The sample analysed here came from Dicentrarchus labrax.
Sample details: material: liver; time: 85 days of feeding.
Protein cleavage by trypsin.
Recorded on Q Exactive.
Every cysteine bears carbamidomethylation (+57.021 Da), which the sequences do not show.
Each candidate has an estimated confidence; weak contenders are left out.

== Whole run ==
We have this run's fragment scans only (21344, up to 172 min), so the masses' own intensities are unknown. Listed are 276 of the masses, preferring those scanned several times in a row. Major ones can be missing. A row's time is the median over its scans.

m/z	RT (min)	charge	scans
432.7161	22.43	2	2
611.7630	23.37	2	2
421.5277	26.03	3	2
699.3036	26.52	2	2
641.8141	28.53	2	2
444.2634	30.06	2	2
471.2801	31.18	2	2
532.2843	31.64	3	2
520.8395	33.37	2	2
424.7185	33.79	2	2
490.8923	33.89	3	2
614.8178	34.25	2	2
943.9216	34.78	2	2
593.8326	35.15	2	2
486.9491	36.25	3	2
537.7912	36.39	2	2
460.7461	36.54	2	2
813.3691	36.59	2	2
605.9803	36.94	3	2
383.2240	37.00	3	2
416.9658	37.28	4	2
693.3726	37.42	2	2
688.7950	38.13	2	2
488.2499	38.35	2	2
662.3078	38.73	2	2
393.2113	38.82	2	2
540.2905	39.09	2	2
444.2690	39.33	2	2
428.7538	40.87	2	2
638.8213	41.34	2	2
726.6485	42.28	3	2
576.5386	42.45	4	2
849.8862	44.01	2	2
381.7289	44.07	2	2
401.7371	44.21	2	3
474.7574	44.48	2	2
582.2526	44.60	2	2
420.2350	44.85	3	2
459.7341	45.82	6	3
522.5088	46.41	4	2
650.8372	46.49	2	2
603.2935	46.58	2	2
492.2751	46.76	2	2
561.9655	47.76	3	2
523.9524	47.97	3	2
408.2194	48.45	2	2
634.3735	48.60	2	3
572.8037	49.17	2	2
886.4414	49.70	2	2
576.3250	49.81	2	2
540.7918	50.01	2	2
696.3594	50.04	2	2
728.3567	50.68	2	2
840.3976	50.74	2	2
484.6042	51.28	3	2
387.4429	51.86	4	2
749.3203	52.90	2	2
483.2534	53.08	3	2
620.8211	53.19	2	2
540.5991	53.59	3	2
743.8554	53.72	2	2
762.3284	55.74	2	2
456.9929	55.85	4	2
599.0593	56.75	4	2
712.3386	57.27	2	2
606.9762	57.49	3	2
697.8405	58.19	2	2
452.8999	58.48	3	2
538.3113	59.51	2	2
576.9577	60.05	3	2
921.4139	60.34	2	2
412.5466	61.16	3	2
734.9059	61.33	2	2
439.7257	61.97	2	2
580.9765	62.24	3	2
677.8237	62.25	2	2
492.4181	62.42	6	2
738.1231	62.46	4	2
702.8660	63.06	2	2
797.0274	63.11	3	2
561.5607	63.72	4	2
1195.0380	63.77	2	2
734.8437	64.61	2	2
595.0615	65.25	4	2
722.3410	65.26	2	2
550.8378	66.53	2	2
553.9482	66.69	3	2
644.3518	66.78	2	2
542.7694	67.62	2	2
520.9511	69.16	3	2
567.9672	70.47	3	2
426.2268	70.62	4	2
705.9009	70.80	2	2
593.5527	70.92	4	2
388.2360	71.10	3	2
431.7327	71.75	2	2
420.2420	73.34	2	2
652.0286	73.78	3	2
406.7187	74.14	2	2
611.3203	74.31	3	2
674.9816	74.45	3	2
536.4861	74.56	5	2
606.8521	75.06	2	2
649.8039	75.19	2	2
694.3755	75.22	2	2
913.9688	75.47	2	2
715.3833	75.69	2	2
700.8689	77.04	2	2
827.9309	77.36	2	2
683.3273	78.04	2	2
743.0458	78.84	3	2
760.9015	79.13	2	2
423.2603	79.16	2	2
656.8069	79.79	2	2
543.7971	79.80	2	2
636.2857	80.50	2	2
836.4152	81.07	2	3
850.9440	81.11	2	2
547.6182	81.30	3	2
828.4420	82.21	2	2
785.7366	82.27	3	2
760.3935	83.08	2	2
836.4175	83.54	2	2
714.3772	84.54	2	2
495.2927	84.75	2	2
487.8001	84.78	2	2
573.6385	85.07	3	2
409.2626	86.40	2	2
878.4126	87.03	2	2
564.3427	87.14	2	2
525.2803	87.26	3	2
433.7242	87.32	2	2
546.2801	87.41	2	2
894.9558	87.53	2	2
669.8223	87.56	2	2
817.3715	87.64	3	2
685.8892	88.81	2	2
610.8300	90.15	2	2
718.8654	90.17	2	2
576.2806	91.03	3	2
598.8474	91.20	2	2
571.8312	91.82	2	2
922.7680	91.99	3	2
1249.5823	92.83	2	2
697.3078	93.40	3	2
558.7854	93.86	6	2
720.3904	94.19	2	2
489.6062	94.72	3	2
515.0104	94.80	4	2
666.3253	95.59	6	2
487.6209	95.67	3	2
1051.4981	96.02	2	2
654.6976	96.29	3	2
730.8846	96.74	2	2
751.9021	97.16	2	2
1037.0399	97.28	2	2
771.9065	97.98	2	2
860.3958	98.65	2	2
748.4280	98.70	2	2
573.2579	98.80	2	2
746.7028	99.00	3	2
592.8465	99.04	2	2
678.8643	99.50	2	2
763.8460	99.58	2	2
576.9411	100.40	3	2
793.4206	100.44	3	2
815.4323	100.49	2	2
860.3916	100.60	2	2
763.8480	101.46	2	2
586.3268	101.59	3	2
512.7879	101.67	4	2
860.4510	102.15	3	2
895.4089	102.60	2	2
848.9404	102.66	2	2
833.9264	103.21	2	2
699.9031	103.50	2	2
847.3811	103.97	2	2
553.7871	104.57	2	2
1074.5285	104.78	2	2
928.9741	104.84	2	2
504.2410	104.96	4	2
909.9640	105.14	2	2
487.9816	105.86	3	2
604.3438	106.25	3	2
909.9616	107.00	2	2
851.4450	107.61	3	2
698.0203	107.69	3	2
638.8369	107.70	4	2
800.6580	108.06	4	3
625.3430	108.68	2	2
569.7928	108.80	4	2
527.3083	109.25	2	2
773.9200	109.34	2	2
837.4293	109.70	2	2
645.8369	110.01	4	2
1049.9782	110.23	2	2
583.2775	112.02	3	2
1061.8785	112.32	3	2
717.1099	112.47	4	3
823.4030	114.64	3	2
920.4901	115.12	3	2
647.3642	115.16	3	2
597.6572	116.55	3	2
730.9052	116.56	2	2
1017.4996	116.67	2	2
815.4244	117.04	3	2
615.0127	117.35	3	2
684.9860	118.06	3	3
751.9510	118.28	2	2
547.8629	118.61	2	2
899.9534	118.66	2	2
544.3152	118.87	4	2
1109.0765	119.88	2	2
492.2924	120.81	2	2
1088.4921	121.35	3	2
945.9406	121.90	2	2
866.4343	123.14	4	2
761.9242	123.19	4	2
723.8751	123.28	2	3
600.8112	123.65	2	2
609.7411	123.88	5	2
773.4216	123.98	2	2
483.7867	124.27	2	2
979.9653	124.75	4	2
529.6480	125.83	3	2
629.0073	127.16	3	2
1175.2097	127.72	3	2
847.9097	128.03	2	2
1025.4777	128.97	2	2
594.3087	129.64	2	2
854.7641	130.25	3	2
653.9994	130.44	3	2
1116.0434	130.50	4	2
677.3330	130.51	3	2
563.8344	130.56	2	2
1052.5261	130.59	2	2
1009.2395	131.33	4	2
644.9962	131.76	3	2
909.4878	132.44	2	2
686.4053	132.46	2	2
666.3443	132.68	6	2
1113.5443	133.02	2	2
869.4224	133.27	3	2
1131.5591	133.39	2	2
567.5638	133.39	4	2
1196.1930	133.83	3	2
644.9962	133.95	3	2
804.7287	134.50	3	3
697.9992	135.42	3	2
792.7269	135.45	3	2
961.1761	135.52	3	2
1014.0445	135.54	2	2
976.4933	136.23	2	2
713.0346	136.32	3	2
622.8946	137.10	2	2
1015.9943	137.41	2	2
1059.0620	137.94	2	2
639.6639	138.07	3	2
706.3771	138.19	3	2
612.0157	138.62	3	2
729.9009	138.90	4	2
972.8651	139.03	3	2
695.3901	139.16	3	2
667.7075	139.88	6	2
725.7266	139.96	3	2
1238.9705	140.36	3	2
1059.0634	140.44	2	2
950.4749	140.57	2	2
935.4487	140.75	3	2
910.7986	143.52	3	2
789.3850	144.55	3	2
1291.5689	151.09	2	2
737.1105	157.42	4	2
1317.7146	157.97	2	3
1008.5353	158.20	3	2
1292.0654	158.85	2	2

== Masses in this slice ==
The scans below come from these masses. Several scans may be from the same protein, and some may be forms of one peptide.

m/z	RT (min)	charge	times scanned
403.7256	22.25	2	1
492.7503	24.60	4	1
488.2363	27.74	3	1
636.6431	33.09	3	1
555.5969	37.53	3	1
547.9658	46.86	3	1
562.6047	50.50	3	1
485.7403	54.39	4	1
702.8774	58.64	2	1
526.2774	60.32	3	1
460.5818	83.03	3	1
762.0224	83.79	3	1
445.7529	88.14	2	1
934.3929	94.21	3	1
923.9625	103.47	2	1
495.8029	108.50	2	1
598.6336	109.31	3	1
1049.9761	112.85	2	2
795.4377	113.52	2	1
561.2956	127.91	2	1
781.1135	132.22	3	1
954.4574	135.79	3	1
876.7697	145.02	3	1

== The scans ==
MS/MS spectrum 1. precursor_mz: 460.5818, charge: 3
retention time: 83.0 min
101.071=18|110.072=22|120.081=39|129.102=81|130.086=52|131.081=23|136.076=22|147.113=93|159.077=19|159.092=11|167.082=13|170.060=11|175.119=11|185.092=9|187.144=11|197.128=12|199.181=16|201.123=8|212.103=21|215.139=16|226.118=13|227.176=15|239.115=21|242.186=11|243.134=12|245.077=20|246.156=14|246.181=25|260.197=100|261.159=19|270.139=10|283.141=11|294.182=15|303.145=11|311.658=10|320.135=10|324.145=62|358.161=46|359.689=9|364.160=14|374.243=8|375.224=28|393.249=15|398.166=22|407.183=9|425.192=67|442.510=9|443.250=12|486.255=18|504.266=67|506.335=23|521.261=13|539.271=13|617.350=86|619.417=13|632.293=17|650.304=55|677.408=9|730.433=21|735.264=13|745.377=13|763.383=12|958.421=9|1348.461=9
Ion assignments: 147.113 (y1), 260.197 (y2), 375.224 (y3), 504.266 (y4), 617.350 (y5), 730.433 (y6), 324.145 (b2), 425.192 (b3), 650.304 (b5), 763.383 (b6), 129.102 (y1-H2O), 130.086 (y1-NH3), 242.186 (y2-H2O), 486.255 (y4-H2O), 407.183 (b3-H2O), 632.293 (b5-H2O), 745.377 (b6-H2O), 199.181 (II-CO internal), 215.139 (IE-CO internal), 226.118 (PQ internal), 227.176 (II internal), 239.115 (HT internal), 243.134 (IE internal), 245.077 (ED internal), 358.161 (IED internal), 101.071 (Q immonium), 110.072 (H immonium), 159.092 (W immonium)
Peptide call: WHTPQIIEDLK [98%]
Protein: Acyl-CoA dehydrogenase family member 11 (ACAD11, E6ZIY7)

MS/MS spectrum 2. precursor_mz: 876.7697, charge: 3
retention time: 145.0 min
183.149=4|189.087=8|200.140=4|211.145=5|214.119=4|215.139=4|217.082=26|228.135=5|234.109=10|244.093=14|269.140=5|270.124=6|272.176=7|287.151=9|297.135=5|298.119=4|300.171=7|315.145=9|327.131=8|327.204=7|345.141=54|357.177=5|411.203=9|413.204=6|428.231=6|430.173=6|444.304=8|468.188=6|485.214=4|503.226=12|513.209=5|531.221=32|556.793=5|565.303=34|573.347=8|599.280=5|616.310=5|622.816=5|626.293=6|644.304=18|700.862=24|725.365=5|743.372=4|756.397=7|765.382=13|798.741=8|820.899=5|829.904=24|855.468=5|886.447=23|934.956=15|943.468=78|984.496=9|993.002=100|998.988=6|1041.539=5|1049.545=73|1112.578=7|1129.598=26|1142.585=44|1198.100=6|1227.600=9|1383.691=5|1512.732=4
Ion assignments: 444.304 (y3), 573.347 (y4), 1129.598 (y9), 565.303 (y9^2), 622.816 (y10^2), 700.862 (y12^2), 765.382 (y13^2), 829.904 (y14^2), 886.447 (y15^2), 943.468 (y16^2), 993.002 (y17^2), 1049.545 (y18^2), 1142.585 (y19^2), 217.082 (b2), 345.141 (b3), 531.221 (b4), 644.304 (b5), 743.372 (b6), 1227.600 (b21^2), 756.397 (y6-NH3), 855.468 (y7-NH3), 1112.578 (y9-NH3), 556.793 (y9-NH3^2), 1383.691 (y12-NH3), 1512.732 (y13-NH3), 820.899 (y14-H2O^2), 934.956 (y16-NH3^2), 1198.100 (y20-NH3^2), 327.131 (b3-H2O), 513.209 (b4-H2O), 626.293 (b5-H2O), 725.365 (b6-H2O), 189.087 (a2), 503.226 (a4), 616.310 (a5), 200.140 (NL-CO internal), 214.119 (VN internal), 228.135 (NL internal), 244.093 (DQ internal), 272.176 (WL-CO internal), 287.151 (QW-CO internal), 300.171 (WL internal), 315.145 (QW internal), 327.204 (LVN internal), 357.177 (NLE internal), 428.231 (QWL internal), 430.173 (DQW internal)
Peptide call: TDQWLVNLEEGVDQEVAEELRR [99%]
Protein: Gamma-glutamyltransferase YwrD (LOC127350646, A0A8C4EJ65)

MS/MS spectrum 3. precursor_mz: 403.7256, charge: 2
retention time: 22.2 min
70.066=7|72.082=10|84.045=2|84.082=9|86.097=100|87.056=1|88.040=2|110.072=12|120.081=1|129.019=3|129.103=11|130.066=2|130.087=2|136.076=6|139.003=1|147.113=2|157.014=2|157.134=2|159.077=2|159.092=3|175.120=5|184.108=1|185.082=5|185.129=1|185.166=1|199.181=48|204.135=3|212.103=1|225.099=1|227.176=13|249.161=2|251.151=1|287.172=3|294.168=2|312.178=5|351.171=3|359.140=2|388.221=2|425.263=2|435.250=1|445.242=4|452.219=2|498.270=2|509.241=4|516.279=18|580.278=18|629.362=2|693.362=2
Ion assignments: 147.113 (y1), 204.135 (y2), 351.171 (y3), 452.219 (y4), 509.241 (y5), 580.278 (y6), 693.362 (y7), 227.176 (b2), 129.103 (y1-H2O), 130.087 (y1-NH3), 287.172 (y3-CH4SO), 388.221 (y4-CH4SO), 445.242 (y5-CH4SO), 516.279 (y6-CH4SO), 629.362 (y7-CH4SO), 199.181 (a2), 157.134 (LA-CO internal), 159.077 (GT internal), 185.129 (LA internal), 84.082 (K-NH3 immonium), 86.097 (L/I immonium)
Peptide call: LLAGTM(ox)GK [99%]
Protein: Regucalcin (rgn, A0A8P4GAU6)

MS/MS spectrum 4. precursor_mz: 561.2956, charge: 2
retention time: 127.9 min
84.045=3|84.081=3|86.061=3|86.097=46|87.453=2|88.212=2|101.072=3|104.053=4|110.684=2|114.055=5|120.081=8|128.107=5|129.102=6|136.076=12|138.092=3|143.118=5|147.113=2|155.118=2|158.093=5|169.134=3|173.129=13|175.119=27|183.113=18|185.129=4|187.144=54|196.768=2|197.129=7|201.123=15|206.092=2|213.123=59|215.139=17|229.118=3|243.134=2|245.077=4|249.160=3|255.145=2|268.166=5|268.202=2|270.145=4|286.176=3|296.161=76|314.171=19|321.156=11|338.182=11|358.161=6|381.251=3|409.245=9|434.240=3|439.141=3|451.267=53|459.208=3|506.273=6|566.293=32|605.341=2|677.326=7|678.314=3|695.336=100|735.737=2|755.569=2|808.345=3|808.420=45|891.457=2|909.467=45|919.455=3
Ion assignments: 175.119 (y1), 338.182 (y2), 451.267 (y3), 566.293 (y4), 695.336 (y5), 808.420 (y6), 909.467 (y7), 114.055 (b1), 213.123 (b2), 314.171 (b3), 158.093 (y1-NH3), 321.156 (y2-NH3), 434.240 (y3-NH3), 677.326 (y5-H2O), 678.314 (y5-NH3), 891.457 (y7-H2O), 296.161 (b3-H2O), 409.245 (b4-H2O), 86.061 (a1), 185.129 (a2), 286.176 (a3), 173.129 (VT-CO internal), 183.113 (VT-H2O internal), 187.144 (TI-CO internal), 197.129 (TI-H2O internal), 201.123 (VT internal), 215.139 (TI internal), 229.118 (DL internal), 243.134 (IE internal), 245.077 (ED internal), 358.161 (IED internal), 459.208 (TIED internal), 84.045 (E-H2O immonium), 86.097 (L/I immonium), 136.076 (Y immonium)
Peptide call: (ac)-AVTIEDLYR [99%]
Protein: Apoptosis inhibitor 5 (api5, A0A8C4DX18)

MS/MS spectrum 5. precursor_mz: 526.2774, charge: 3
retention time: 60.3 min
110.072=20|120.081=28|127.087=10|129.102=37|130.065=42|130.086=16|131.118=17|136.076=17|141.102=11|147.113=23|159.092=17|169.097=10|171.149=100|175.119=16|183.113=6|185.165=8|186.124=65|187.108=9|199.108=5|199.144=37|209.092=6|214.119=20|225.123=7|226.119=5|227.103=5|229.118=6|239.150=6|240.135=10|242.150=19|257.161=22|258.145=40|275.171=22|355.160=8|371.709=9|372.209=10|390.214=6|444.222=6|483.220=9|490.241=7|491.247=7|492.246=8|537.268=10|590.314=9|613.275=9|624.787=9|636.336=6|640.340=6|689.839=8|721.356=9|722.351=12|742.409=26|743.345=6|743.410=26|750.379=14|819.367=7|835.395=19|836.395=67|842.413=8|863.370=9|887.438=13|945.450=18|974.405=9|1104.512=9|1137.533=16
Ion assignments: 147.113 (y1), 275.171 (y2), 537.268 (y4), 636.336 (y5), 750.379 (y6), 887.438 (y7), 444.222 (y7^2), 1137.533 (y9), 689.839 (y11^2), 199.144 (b2), 129.102 (y1-H2O), 130.086 (y1-NH3), 257.161 (y2-H2O), 258.145 (y2-NH3), 624.787 (y10-NH3^2), 171.149 (a2), 492.246 (LQSY internal), 110.072 (H immonium), 120.081 (F immonium), 136.076 (Y immonium)
Peptide call: VVLQSYHNVFDQK [99%]
Protein: Beta-glucuronidase (LOC127364020, A0A8C4ESW4)

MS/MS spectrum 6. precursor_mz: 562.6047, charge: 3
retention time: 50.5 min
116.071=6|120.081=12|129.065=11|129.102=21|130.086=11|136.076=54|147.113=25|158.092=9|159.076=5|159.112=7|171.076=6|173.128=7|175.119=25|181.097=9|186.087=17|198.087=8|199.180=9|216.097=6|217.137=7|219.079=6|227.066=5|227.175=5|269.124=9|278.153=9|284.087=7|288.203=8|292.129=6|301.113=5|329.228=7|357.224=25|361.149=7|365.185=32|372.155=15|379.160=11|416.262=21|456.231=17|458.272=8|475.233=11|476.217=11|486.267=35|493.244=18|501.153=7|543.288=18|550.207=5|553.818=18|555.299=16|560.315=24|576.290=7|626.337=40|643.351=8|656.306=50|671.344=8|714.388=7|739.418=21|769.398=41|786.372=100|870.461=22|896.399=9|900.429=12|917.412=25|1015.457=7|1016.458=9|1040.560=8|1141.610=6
Ion assignments: 147.113 (y1), 278.153 (y2), 365.185 (y3), 493.244 (y4), 656.306 (y5), 900.429 (y7), 1015.457 (y8), 357.224 (b3), 486.267 (b4), 543.288 (b5), 671.344 (b6), 786.372 (b7), 917.412 (b8), 129.102 (y1-H2O), 130.086 (y1-NH3), 475.233 (y4-H2O), 476.217 (y4-NH3), 329.228 (a3), 458.272 (a4), 643.351 (a6), 158.092 (GQ-CO internal), 186.087 (GQ internal), 198.087 (QS-H2O internal), 216.097 (QS internal), 219.079 (SM internal), 292.129 (YQ internal), 301.113 (GQD internal), 361.149 (YQS-H2O internal), 379.160 (YQS internal), 136.076 (Y immonium), 1016.458 (y8 M+1)
Peptide call: RTVEGQDMLYQSMK [99%]
Protein: AP complex subunit beta (ap1b1, A0A8C4IGX0)

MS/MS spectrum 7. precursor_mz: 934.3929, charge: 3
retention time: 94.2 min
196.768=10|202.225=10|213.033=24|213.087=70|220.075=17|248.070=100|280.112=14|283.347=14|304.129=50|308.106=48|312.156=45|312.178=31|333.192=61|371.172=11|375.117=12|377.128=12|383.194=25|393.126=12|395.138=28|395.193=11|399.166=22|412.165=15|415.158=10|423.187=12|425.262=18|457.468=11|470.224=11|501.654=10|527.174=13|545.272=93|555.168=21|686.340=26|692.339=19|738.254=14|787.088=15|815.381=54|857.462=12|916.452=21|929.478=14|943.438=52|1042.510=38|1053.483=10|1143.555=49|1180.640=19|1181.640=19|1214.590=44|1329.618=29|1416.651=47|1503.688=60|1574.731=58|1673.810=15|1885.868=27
Ion assignments: 312.178 (y2), 425.262 (y3), 686.340 (y5), 815.381 (y6), 1042.510 (y8), 1143.555 (y9), 1214.590 (y10), 1329.618 (y11), 1416.651 (y12), 1503.688 (y13), 1574.731 (y14), 1885.868 (y17), 943.438 (y17^2), 248.070 (b2), 395.138 (b3), 555.168 (b4), 377.128 (b3-H2O), 220.075 (a2), 527.174 (a4), 213.087 (PD internal), 280.112 (CF-CO internal), 308.106 (CF internal), 312.156 (PDV internal), 375.117 (CMT-H2O internal), 383.194 (PDVA internal), 393.126 (CMT internal), 470.224 (PDVAS internal)
Peptide call: SCFCMTEPDVASSDATNIECTLHR [99%]
Protein: Acyl-CoA dehydrogenase family member 11 (ACAD11, E6ZIY7)

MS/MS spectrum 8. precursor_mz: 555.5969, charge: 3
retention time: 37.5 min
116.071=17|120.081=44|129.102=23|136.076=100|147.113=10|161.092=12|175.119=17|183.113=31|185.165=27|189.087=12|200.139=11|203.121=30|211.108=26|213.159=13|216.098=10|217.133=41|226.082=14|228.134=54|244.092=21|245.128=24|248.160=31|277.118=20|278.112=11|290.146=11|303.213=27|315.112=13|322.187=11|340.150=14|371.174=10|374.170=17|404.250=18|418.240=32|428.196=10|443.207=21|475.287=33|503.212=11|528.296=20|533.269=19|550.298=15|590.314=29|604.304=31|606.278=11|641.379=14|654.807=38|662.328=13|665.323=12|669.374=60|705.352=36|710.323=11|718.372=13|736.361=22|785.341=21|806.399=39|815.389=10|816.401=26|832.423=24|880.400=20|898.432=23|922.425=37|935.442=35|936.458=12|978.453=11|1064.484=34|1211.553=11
Ion assignments: 147.113 (y1), 303.213 (y2), 418.240 (y3), 533.269 (y4), 604.304 (y5), 705.352 (y6), 806.399 (y7), 935.442 (y8), 1064.484 (y9), 1211.553 (y10), 606.278 (y10^2), 654.807 (y11^2), 228.134 (b2), 129.102 (y1-H2O), 710.323 (y12-H2O^2), 211.108 (b2-NH3), 340.150 (b3-NH3), 200.139 (a2), 374.170 (EPF internal), 503.212 (EPFE internal), 120.081 (F immonium)
Peptide call: LNEPFEETTADDRK [99%]
Protein: Cellular retinoic acid-binding protein 1 (A0A8C4HPY6)
Further peaks fit a co-eluting peptide: KGPCIIYNQDAGVTK, 3+, precursor 555.29. Ions: 248.160 (y2), 404.250 (y4), 443.207 (b4), 475.287 (y5), 590.314 (y6), 669.374 (b6), 718.372 (y7)

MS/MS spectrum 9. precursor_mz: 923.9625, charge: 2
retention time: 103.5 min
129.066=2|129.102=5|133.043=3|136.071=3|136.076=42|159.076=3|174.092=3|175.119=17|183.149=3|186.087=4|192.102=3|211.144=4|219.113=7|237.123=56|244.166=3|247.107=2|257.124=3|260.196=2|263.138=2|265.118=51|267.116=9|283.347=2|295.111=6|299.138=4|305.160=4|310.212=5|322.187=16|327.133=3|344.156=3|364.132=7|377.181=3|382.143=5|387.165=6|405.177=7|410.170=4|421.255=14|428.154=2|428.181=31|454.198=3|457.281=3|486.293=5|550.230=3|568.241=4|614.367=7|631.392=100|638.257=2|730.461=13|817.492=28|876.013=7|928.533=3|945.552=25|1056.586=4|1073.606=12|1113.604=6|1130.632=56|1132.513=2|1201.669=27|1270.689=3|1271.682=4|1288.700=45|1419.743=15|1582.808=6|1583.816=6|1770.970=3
Ion assignments: 175.119 (y1), 322.187 (y2), 421.255 (y3), 631.392 (y5), 730.461 (y6), 817.492 (y7), 945.552 (y8), 1073.606 (y9), 1130.632 (y10), 1201.669 (y11), 1288.700 (y12), 1419.743 (y13), 1582.808 (y14), 265.118 (b2), 428.181 (b3), 305.160 (y2-NH3), 614.367 (y5-NH3), 928.533 (y8-NH3), 1056.586 (y9-NH3), 1113.604 (y10-NH3), 1270.689 (y12-H2O), 1271.682 (y12-NH3), 247.107 (b2-H2O), 410.170 (b3-H2O), 237.123 (a2), 129.066 (AG internal), 159.076 (SA internal), 183.149 (PI-CO internal), 186.087 (GQ internal), 211.144 (PI internal), 257.124 (QQ internal), 267.116 (YM-CO internal), 295.111 (YM internal), 299.138 (YY-CO internal), 310.212 (VPI internal), 327.133 (YY internal), 344.156 (QQS internal), 364.132 (YMS-H2O internal), 382.143 (YMS internal), 457.281 (PIVF internal), 136.076 (Y immonium), 1583.816 (y14 M+1)
Peptide call: TYYMSAGQQSVPIVFR [99%]
Protein: Pyruvate dehydrogenase E1 component subunit beta (pdhb, A0A8P4KJZ4)

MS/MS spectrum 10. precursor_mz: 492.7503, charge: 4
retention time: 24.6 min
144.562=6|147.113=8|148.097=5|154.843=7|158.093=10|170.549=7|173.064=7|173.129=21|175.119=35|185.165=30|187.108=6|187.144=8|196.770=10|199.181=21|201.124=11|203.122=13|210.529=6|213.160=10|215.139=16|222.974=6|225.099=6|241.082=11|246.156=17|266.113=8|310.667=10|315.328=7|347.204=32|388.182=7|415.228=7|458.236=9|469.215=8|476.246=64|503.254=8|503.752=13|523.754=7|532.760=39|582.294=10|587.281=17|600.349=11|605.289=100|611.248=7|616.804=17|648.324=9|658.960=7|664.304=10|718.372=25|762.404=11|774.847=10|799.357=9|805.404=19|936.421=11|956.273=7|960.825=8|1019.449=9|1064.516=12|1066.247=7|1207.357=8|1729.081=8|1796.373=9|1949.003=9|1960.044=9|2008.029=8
Ion assignments: 175.119 (y1), 246.156 (y2), 347.204 (y3), 476.246 (y4), 605.289 (y5), 718.372 (y6), 805.404 (y7), 648.324 (b6), 1064.516 (b10), 532.760 (b10^2), 582.294 (b11^2), 158.093 (y1-NH3), 458.236 (y4-H2O), 587.281 (y5-H2O), 523.754 (b10-H2O^2), 616.804 (b12-H2O^2), 173.129 (SI-CO internal), 187.108 (VS internal), 187.144 (LT-CO internal), 201.124 (SI internal), 215.139 (LT internal), 225.099 (HS internal)
Peptide call: KHSSHALTSDVSIEETAR [99%]
Protein: Zgc:162297 (zgc:162297, A0A8P4G5M6)

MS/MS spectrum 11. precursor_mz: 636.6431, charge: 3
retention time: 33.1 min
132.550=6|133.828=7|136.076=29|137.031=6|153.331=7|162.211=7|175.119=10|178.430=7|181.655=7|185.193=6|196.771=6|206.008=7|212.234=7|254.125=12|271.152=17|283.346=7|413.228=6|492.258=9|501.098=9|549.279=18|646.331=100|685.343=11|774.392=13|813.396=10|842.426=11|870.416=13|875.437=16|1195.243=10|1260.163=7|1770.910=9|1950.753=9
Ion assignments: 175.119 (y1), 492.258 (y4), 549.279 (y5), 646.331 (y6), 774.392 (y7), 875.437 (y8), 271.152 (b2), 685.343 (b6), 813.396 (b7), 870.416 (b8), 254.125 (b2-NH3), 842.426 (a8), 136.076 (Y immonium)
Peptide call: NRPPYGQGYTQPGPGYR [99%]
Protein: Trafficking from ER to golgi regulator (tfg, A0A8C4D8F8)

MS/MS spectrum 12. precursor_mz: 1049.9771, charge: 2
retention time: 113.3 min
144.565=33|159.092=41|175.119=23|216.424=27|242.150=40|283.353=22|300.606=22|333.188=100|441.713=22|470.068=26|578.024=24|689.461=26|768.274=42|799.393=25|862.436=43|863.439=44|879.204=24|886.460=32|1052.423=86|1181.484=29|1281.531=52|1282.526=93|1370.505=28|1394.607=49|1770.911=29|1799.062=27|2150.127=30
Ion assignments: -
Peptide call: unassigned

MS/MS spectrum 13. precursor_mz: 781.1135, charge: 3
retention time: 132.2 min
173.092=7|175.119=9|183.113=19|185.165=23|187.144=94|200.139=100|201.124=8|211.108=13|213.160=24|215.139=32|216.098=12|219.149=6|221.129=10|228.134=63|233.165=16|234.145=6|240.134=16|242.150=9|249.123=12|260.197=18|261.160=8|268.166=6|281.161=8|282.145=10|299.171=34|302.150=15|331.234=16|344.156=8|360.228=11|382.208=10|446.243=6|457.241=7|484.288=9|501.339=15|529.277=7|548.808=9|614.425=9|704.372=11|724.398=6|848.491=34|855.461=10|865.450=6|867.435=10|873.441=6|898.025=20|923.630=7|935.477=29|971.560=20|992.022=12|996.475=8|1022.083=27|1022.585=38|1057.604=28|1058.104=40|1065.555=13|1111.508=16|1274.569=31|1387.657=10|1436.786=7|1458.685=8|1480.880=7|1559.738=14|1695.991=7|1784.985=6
Ion assignments: 260.197 (y2), 331.234 (y3), 501.339 (y5), 614.425 (y6), 923.630 (y9), 1480.880 (y14), 848.491 (y16^2), 898.025 (y17^2), 971.560 (y18^2), 1022.083 (y19^2), 1057.604 (y20^2), 228.134 (b2), 299.171 (b3), 211.108 (b2-NH3), 281.161 (b3-H2O), 282.145 (b3-NH3), 382.208 (b4-H2O), 529.277 (b5-H2O), 855.461 (b16-H2O^2), 200.139 (a2), 173.092 (AT internal), 185.165 (VL-CO internal), 213.160 (VL internal), 216.098 (SQ internal), 221.129 (TF-CO internal), 242.150 (GLA internal), 249.123 (TF internal), 1022.585 (y19^2 M+1), 1058.104 (y20^2 M+1)
Peptide call: NLATFVSQEASNRPVLLGLALK [99%]
Protein: Proteasome (prosome, macropain) assembly chaperone 3 (psmg3, A0A8C4H292)
Further peaks fit a co-eluting peptide: TILSQQLTAIYDEYGYHISK, 3+, precursor 781.73. Ions: 215.139 (b2), 234.145 (y2), 484.288 (y4), 704.372 (y6), 867.435 (y7), 996.475 (y8), 1111.508 (y9), 1274.569 (y10), 1387.657 (y11), 1458.685 (y12), 1559.738 (y13)

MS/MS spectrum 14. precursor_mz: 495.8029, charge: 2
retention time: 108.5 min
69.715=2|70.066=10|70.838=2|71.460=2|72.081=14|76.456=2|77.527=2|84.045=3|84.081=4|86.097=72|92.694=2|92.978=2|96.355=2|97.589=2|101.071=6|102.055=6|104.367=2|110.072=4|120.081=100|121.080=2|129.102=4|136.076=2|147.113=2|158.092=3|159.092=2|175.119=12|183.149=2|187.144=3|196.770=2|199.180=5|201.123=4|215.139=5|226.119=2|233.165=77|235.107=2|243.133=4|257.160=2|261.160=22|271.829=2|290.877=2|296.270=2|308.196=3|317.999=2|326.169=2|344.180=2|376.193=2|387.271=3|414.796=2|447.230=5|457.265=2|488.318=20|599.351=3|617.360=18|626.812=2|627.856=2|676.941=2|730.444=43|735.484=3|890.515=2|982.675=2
Ion assignments: 175.119 (y1), 387.271 (y3), 488.318 (y4), 617.360 (y5), 730.444 (y6), 261.160 (b2), 158.092 (y1-NH3), 257.160 (y2-NH3), 599.351 (y5-H2O), 233.165 (a2), 187.144 (TL-CO internal), 215.139 (TL internal), 243.133 (LE internal), 326.169 (LET-H2O internal), 344.180 (LET internal), 457.265 (LLET internal), 72.081 (V immonium), 84.045 (E-H2O immonium), 86.097 (L/I immonium), 102.055 (E immonium), 120.081 (F immonium)
Peptide call: FLLETLVR [99%]
Protein: Rab-GAP TBC domain-containing protein (rabgap1l, A0A8C4HNZ1)

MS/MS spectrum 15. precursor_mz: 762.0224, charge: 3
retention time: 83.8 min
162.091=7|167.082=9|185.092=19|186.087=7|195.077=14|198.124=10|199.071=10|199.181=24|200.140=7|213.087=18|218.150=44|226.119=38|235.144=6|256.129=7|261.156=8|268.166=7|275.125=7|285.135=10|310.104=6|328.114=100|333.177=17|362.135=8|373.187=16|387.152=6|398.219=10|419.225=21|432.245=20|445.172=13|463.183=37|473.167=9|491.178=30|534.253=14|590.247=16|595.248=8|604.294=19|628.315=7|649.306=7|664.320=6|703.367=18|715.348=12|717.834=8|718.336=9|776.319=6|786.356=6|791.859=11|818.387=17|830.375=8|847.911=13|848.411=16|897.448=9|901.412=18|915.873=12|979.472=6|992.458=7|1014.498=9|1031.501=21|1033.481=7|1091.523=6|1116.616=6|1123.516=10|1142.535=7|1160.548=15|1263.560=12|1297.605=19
Ion assignments: -
Peptide call: none found

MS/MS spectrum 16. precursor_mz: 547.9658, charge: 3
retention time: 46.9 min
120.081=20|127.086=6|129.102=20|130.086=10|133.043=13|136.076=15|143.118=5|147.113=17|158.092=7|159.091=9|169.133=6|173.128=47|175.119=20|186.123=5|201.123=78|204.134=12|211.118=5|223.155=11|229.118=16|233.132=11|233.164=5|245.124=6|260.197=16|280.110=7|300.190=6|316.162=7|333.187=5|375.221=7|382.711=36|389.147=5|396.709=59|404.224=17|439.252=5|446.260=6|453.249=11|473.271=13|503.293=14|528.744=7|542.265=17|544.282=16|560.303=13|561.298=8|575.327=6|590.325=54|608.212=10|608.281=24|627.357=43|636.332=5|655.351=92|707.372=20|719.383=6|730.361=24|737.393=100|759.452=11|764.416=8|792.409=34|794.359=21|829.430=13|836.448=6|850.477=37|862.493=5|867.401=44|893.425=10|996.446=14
Ion assignments: 175.119 (y1), 333.187 (y3), 404.224 (y4), 503.293 (y5), 590.325 (y6), 737.393 (y7), 850.477 (y8), 542.265 (b5), 655.351 (b6), 792.409 (b7), 396.709 (b7^2), 453.249 (b8^2), 158.092 (y1-NH3), 245.124 (y2-NH3), 316.162 (y3-NH3), 719.383 (y7-H2O), 211.118 (b2-NH3), 561.298 (b10-H2O^2), 627.357 (a6), 764.416 (a7), 120.081 (F immonium)
Peptide call: AREQGIHIFSVAASR [99%]
Protein: Collagen alpha-2(VI) chain (LOC127365708, A0A8C4HKA0)
Further peaks fit a co-eluting peptide: VECFNADLK, 2+, precursor 548.26. Ions: 147.113 (y1), 229.118 (b2), 260.197 (y2), 375.221 (y3), 389.147 (b3), 446.260 (y4), 560.303 (y5), 707.372 (y6), 867.401 (y7), 996.446 (y8)

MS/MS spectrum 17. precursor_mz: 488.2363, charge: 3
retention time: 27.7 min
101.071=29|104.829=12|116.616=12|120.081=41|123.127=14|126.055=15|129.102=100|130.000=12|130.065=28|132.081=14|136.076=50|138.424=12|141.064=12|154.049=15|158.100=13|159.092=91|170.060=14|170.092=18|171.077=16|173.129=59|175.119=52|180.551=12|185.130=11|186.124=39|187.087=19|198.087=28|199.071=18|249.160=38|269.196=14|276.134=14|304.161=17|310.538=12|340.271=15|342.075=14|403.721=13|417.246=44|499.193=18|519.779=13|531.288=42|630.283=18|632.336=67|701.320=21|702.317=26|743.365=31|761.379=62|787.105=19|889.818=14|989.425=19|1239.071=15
Ion assignments: 175.119 (y1), 304.161 (y2), 417.246 (y3), 531.288 (y4), 632.336 (y5), 761.379 (y6), 702.317 (b6), 743.365 (y6-H2O), 198.087 (b2-H2O), 199.071 (b2-NH3), 499.193 (b4-H2O), 101.071 (a1), 186.124 (GK internal), 159.092 (W immonium)
Peptide call: QSWDGKETNIER [99%]
Protein: Cellular retinoic acid-binding protein 1 (A0A8C4HPY6)

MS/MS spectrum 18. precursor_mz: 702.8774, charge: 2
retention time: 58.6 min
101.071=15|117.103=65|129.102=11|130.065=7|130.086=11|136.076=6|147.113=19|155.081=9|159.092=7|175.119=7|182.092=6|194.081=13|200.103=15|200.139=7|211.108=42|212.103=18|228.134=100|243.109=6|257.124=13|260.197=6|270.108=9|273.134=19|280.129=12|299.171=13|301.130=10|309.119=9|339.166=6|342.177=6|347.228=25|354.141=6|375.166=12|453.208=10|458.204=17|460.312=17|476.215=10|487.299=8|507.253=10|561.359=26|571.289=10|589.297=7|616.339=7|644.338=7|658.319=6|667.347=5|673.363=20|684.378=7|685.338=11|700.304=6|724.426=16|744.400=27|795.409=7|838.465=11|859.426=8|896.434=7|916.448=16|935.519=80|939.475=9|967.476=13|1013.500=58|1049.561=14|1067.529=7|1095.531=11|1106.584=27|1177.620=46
Ion assignments: 147.113 (y1), 260.197 (y2), 347.228 (y3), 460.312 (y4), 561.359 (y5), 724.426 (y6), 838.465 (y7), 935.519 (y8), 1049.561 (y9), 1106.584 (y10), 1177.620 (y11), 228.134 (b2), 299.171 (b3), 129.102 (y1-H2O), 130.086 (y1-NH3), 644.338 (y12-H2O^2), 211.108 (b2-NH3), 339.166 (b4-NH3), 453.208 (b5-NH3), 200.139 (a2), 200.103 (QA internal), 212.103 (NP internal), 243.109 (AGN internal), 257.124 (QAG internal), 375.166 (PNY internal), 476.215 (PNYT internal), 589.297 (PNYTI internal), 101.071 (Q immonium), 136.076 (Y immonium)
Peptide call: VQAGNPNYTISLK [99%]
Protein: AP complex subunit beta (ap1b1, A0A8C4IGX0)
Further peaks fit a co-eluting peptide: NWLRDPNAQPGDAGEQAIR, 3+, precursor 703.35. Ions: 175.119 (y1), 301.130 (b2), 487.299 (y4), 616.339 (y5), 673.363 (y6), 685.338 (b5), 744.400 (y7), 859.426 (y8), 896.434 (b7), 916.448 (y9), 967.476 (b8), 1013.500 (y10), 1095.531 (b9)

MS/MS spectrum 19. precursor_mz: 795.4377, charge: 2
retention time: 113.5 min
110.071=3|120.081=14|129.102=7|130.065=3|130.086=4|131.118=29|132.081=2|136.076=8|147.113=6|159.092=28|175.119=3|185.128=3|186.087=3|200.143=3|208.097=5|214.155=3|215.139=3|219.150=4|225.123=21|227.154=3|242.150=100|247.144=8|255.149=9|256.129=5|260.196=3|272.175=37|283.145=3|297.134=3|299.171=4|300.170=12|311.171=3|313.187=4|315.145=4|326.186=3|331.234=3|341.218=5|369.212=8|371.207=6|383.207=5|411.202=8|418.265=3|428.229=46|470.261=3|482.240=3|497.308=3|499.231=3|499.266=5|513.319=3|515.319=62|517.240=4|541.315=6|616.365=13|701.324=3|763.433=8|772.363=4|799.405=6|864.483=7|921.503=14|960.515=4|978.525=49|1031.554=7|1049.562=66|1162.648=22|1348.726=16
Ion assignments: 147.113 (y1), 260.196 (y2), 331.234 (y3), 418.265 (y4), 515.319 (y5), 616.365 (y6), 763.433 (y7), 864.483 (y8), 921.503 (y9), 978.525 (y10), 1049.562 (y11), 1162.648 (y12), 1348.726 (y13), 242.150 (b2), 428.229 (b3), 541.315 (b4), 129.102 (y1-H2O), 130.086 (y1-NH3), 497.308 (y5-H2O), 960.515 (y10-H2O), 1031.554 (y11-H2O), 225.123 (b2-NH3), 411.202 (b3-NH3), 214.155 (a2), 513.319 (a4), 185.128 (IA internal), 186.087 (AGG internal), 256.129 (PSA internal), 272.175 (WI-CO internal), 299.171 (IAGG internal), 300.170 (WI internal), 315.145 (QW internal), 369.212 (PSAL internal), 371.207 (WIA internal), 499.266 (QWIA internal), 120.081 (F immonium), 159.092 (W immonium)
Peptide call: LQWIAGGTFTPSALK [99%]
Protein: Collagen alpha-2(VI) chain (LOC127365708, A0A8C4HKA0)

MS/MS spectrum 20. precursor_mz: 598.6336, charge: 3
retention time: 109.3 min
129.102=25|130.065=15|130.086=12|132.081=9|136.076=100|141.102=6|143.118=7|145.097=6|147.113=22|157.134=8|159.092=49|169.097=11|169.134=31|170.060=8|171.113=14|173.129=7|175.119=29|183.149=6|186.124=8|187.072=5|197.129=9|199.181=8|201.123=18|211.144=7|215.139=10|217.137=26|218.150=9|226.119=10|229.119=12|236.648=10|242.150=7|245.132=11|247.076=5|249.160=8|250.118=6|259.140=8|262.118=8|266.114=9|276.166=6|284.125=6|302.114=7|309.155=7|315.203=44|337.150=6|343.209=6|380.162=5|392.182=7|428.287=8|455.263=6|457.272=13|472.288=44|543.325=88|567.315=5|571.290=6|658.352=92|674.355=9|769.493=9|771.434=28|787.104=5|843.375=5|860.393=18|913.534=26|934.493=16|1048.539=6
Ion assignments: 175.119 (y1), 276.166 (y2), 472.288 (y4), 236.648 (y4^2), 543.325 (y5), 658.352 (y6), 771.434 (y7), 934.493 (y8), 1048.539 (y9), 245.132 (b2), 860.393 (b8), 259.140 (y2-NH3), 455.263 (y4-NH3), 843.375 (b8-NH3), 217.137 (a2), 141.102 (PA-CO internal), 169.097 (PA internal), 169.134 (PV-CO internal), 173.129 (VT-CO internal), 187.072 (EG internal), 197.129 (PV internal), 201.123 (VT internal), 226.119 (GPA internal), 229.119 (LD internal), 262.118 (FN internal), 266.114 (EGP-H2O internal), 284.125 (EGP internal), 392.182 (YLD internal), 136.076 (Y immonium)
Peptide call: IMEGPAFNYLDAPVTR [99%]
Protein: Pyruvate dehydrogenase E1 component subunit beta (pdhb, A0A8P4KJZ4)

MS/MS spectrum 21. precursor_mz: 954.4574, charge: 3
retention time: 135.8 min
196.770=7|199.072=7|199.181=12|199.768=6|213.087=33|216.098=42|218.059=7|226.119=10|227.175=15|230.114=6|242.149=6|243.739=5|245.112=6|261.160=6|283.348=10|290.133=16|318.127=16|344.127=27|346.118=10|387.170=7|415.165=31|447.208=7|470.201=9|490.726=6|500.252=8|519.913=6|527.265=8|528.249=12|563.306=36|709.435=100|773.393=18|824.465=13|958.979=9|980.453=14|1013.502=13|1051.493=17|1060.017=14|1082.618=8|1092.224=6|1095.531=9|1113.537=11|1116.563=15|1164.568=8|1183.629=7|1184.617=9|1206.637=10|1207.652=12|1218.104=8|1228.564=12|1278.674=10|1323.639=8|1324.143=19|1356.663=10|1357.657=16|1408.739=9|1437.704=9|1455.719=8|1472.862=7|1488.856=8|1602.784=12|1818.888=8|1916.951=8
Ion assignments: 709.435 (y6), 824.465 (y7), 1113.537 (y9), 1228.564 (y10), 1356.663 (y11), 1455.719 (y12), 1602.784 (y13), 1916.951 (y16), 958.979 (y16^2), 1060.017 (y18^2), 1116.563 (y19^2), 1323.639 (y23^2), 216.098 (b2), 1095.531 (y9-H2O), 1437.704 (y12-H2O), 199.072 (b2-NH3), 344.127 (PDM internal), 415.165 (PDMA internal), 447.208 (MAIM internal), 528.249 (PDMAI internal), 1324.143 (y23^2 M+1), 1357.657 (y11 M+1)
Peptide call: SQPDMAIMAVNTFVKDCEDPNPLIR [90%]
Protein: AP complex subunit beta (ap1b1, A0A8C4IGX0)

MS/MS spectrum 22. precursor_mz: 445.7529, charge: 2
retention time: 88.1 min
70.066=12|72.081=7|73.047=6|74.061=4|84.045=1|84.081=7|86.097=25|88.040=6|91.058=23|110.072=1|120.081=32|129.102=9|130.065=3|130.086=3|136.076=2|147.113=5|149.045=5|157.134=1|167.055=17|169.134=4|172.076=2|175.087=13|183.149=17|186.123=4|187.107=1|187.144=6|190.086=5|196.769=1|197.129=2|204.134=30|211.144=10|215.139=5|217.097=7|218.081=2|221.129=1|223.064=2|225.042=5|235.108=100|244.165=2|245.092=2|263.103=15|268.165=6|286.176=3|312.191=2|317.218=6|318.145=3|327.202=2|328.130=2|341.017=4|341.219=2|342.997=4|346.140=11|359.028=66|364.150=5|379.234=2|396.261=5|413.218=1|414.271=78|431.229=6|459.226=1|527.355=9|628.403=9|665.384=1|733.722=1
Ion assignments: 147.113 (y1), 204.134 (y2), 317.218 (y3), 414.271 (y4), 527.355 (y5), 628.403 (y6), 263.103 (b2), 364.150 (b3), 129.102 (y1-H2O), 130.086 (y1-NH3), 186.123 (y2-H2O), 187.107 (y2-NH3), 396.261 (y4-H2O), 379.234 (y7-H2O^2), 245.092 (b2-H2O), 346.140 (b3-H2O), 459.226 (b4-H2O), 88.040 (a1), 235.108 (a2), 183.149 (IP-CO internal), 187.144 (TI-CO internal), 197.129 (TI-H2O internal), 211.144 (IP internal), 215.139 (TI internal), 268.165 (PIG internal), 312.191 (TIP internal), 70.066 (P immonium), 74.061 (T immonium), 84.081 (K-NH3 immonium), 86.097 (L/I immonium), 120.081 (F immonium)
Peptide call: DFTIPIGK [99%]
Protein: Pyruvate dehydrogenase E1 component subunit beta (pdhb, A0A8P4KJZ4)

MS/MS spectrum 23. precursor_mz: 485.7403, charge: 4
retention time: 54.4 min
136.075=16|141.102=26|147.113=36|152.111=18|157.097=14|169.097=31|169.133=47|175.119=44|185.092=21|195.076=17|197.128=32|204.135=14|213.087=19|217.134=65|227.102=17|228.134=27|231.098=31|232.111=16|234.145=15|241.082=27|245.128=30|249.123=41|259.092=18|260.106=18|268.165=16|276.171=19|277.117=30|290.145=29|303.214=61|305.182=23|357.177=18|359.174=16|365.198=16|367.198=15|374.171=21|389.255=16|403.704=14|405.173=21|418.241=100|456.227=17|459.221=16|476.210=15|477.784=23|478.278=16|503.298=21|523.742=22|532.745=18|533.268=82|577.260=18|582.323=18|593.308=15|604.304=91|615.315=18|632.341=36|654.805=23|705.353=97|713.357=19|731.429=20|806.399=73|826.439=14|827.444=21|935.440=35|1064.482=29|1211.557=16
Compared with scan 8, the neutral mass is about 275.16 Da heavier. Shared peaks include scan 8's y4, y5, y6, y7, y8, y9, y10 and y11^2. Shifted by that mass: scan 8's b2 to 503.298 (b4 here).
Ion assignments: 147.113 (y1), 303.214 (y2), 152.111 (y2^2), 418.241 (y3), 533.268 (y4), 604.304 (y5), 705.353 (y6), 806.399 (y7), 403.704 (y7^2), 935.440 (y8), 1064.482 (y9), 532.745 (y9^2), 1211.557 (y10), 654.805 (y11^2), 276.171 (b2), 389.255 (b3), 503.298 (b4), 632.341 (b5), 365.198 (b6^2), 459.221 (y8-H2O^2), 523.742 (y9-H2O^2), 615.315 (b5-NH3), 213.087 (ET-H2O internal), 217.134 (PF-CO internal), 227.102 (EP internal), 228.134 (LN internal), 231.098 (ET internal), 241.082 (EE-H2O internal), 245.128 (PF internal), 249.123 (FE-CO internal), 259.092 (EE internal), 277.117 (FE internal), 357.177 (LNE internal), 374.171 (EPF internal)
Peptide call: FKLNEPFEETTADDRK [99%]
Protein: Cellular retinoic acid-binding protein 1 (A0A8C4HPY6)

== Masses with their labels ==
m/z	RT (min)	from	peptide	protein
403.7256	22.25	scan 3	LLAGTM(ox)GK	rgn
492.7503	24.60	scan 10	KHSSHALTSDVSIEETAR	Zgc:162297 (A0A8P4G5M6)
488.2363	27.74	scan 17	QSWDGKETNIER	Cellular retinoic acid-binding protein 1 (A0A8C4HPY6)
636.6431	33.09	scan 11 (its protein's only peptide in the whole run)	NRPPYGQGYTQPGPGYR	tfg (rests on one peptide)
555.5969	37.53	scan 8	LNEPFEETTADDRK	Cellular retinoic acid-binding protein 1 (A0A8C4HPY6)
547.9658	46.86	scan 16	AREQGIHIFSVAASR	Collagen alpha-2(VI) chain (A0A8C4HKA0)
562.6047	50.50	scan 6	RTVEGQDMLYQSMK	ap1b1
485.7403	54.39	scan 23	FKLNEPFEETTADDRK	Cellular retinoic acid-binding protein 1 (A0A8C4HPY6)
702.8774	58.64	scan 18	VQAGNPNYTISLK	ap1b1
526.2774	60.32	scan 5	VVLQSYHNVFDQK	Beta-glucuronidase (A0A8C4ESW4)
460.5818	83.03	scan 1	WHTPQIIEDLK	ACAD11
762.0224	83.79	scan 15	unlabelled	-
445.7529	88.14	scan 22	DFTIPIGK	pdhb
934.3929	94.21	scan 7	SCFCMTEPDVASSDATNIECTLHR	ACAD11
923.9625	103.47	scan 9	TYYMSAGQQSVPIVFR	pdhb
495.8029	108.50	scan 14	FLLETLVR	rabgap1l
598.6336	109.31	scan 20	IMEGPAFNYLDAPVTR	pdhb
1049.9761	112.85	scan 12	unlabelled	-
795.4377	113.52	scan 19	LQWIAGGTFTPSALK	Collagen alpha-2(VI) chain (A0A8C4HKA0)
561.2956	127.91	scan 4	(ac)-AVTIEDLYR	api5
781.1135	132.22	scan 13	NLATFVSQEASNRPVLLGLALK	psmg3
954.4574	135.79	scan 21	SQPDMAIMAVNTFVKDCEDPNPLIR	ap1b1
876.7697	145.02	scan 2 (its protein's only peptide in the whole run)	TDQWLVNLEEGVDQEVAEELRR	Gamma-glutamyltransferase YwrD (A0A8C4EJ65) (rests on one peptide)

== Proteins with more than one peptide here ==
- Scans 1 and 7: 2 peptides of Acyl-CoA dehydrogenase family member 11 (ACAD11, E6ZIY7). These scans cover residues 422-432 and 509-532 of its 788 residues.
- Scans 6, 18 and 21: 3 peptides of AP complex subunit beta (ap1b1, A0A8C4IGX0). These scans cover residues 96-120, 944-957 and 970-982 of its 1002 residues.
- Scans 8, 17 and 23: 3 peptides of Cellular retinoic acid-binding protein 1 (A0A8C4HPY6). These scans cover residues 140-155 and 171-182 of its 208 residues.
- Scans 9, 20 and 22: 3 peptides of Pyruvate dehydrogenase E1 component subunit beta (pdhb, A0A8P4KJZ4). These scans cover residues 131-146, 221-228 and 310-325 of its 360 residues.
- Scans 16 and 19: 2 peptides of Collagen alpha-2(VI) chain (LOC127365708, A0A8C4HKA0). These scans cover residues 193-207 and 707-721 of its 1034 residues.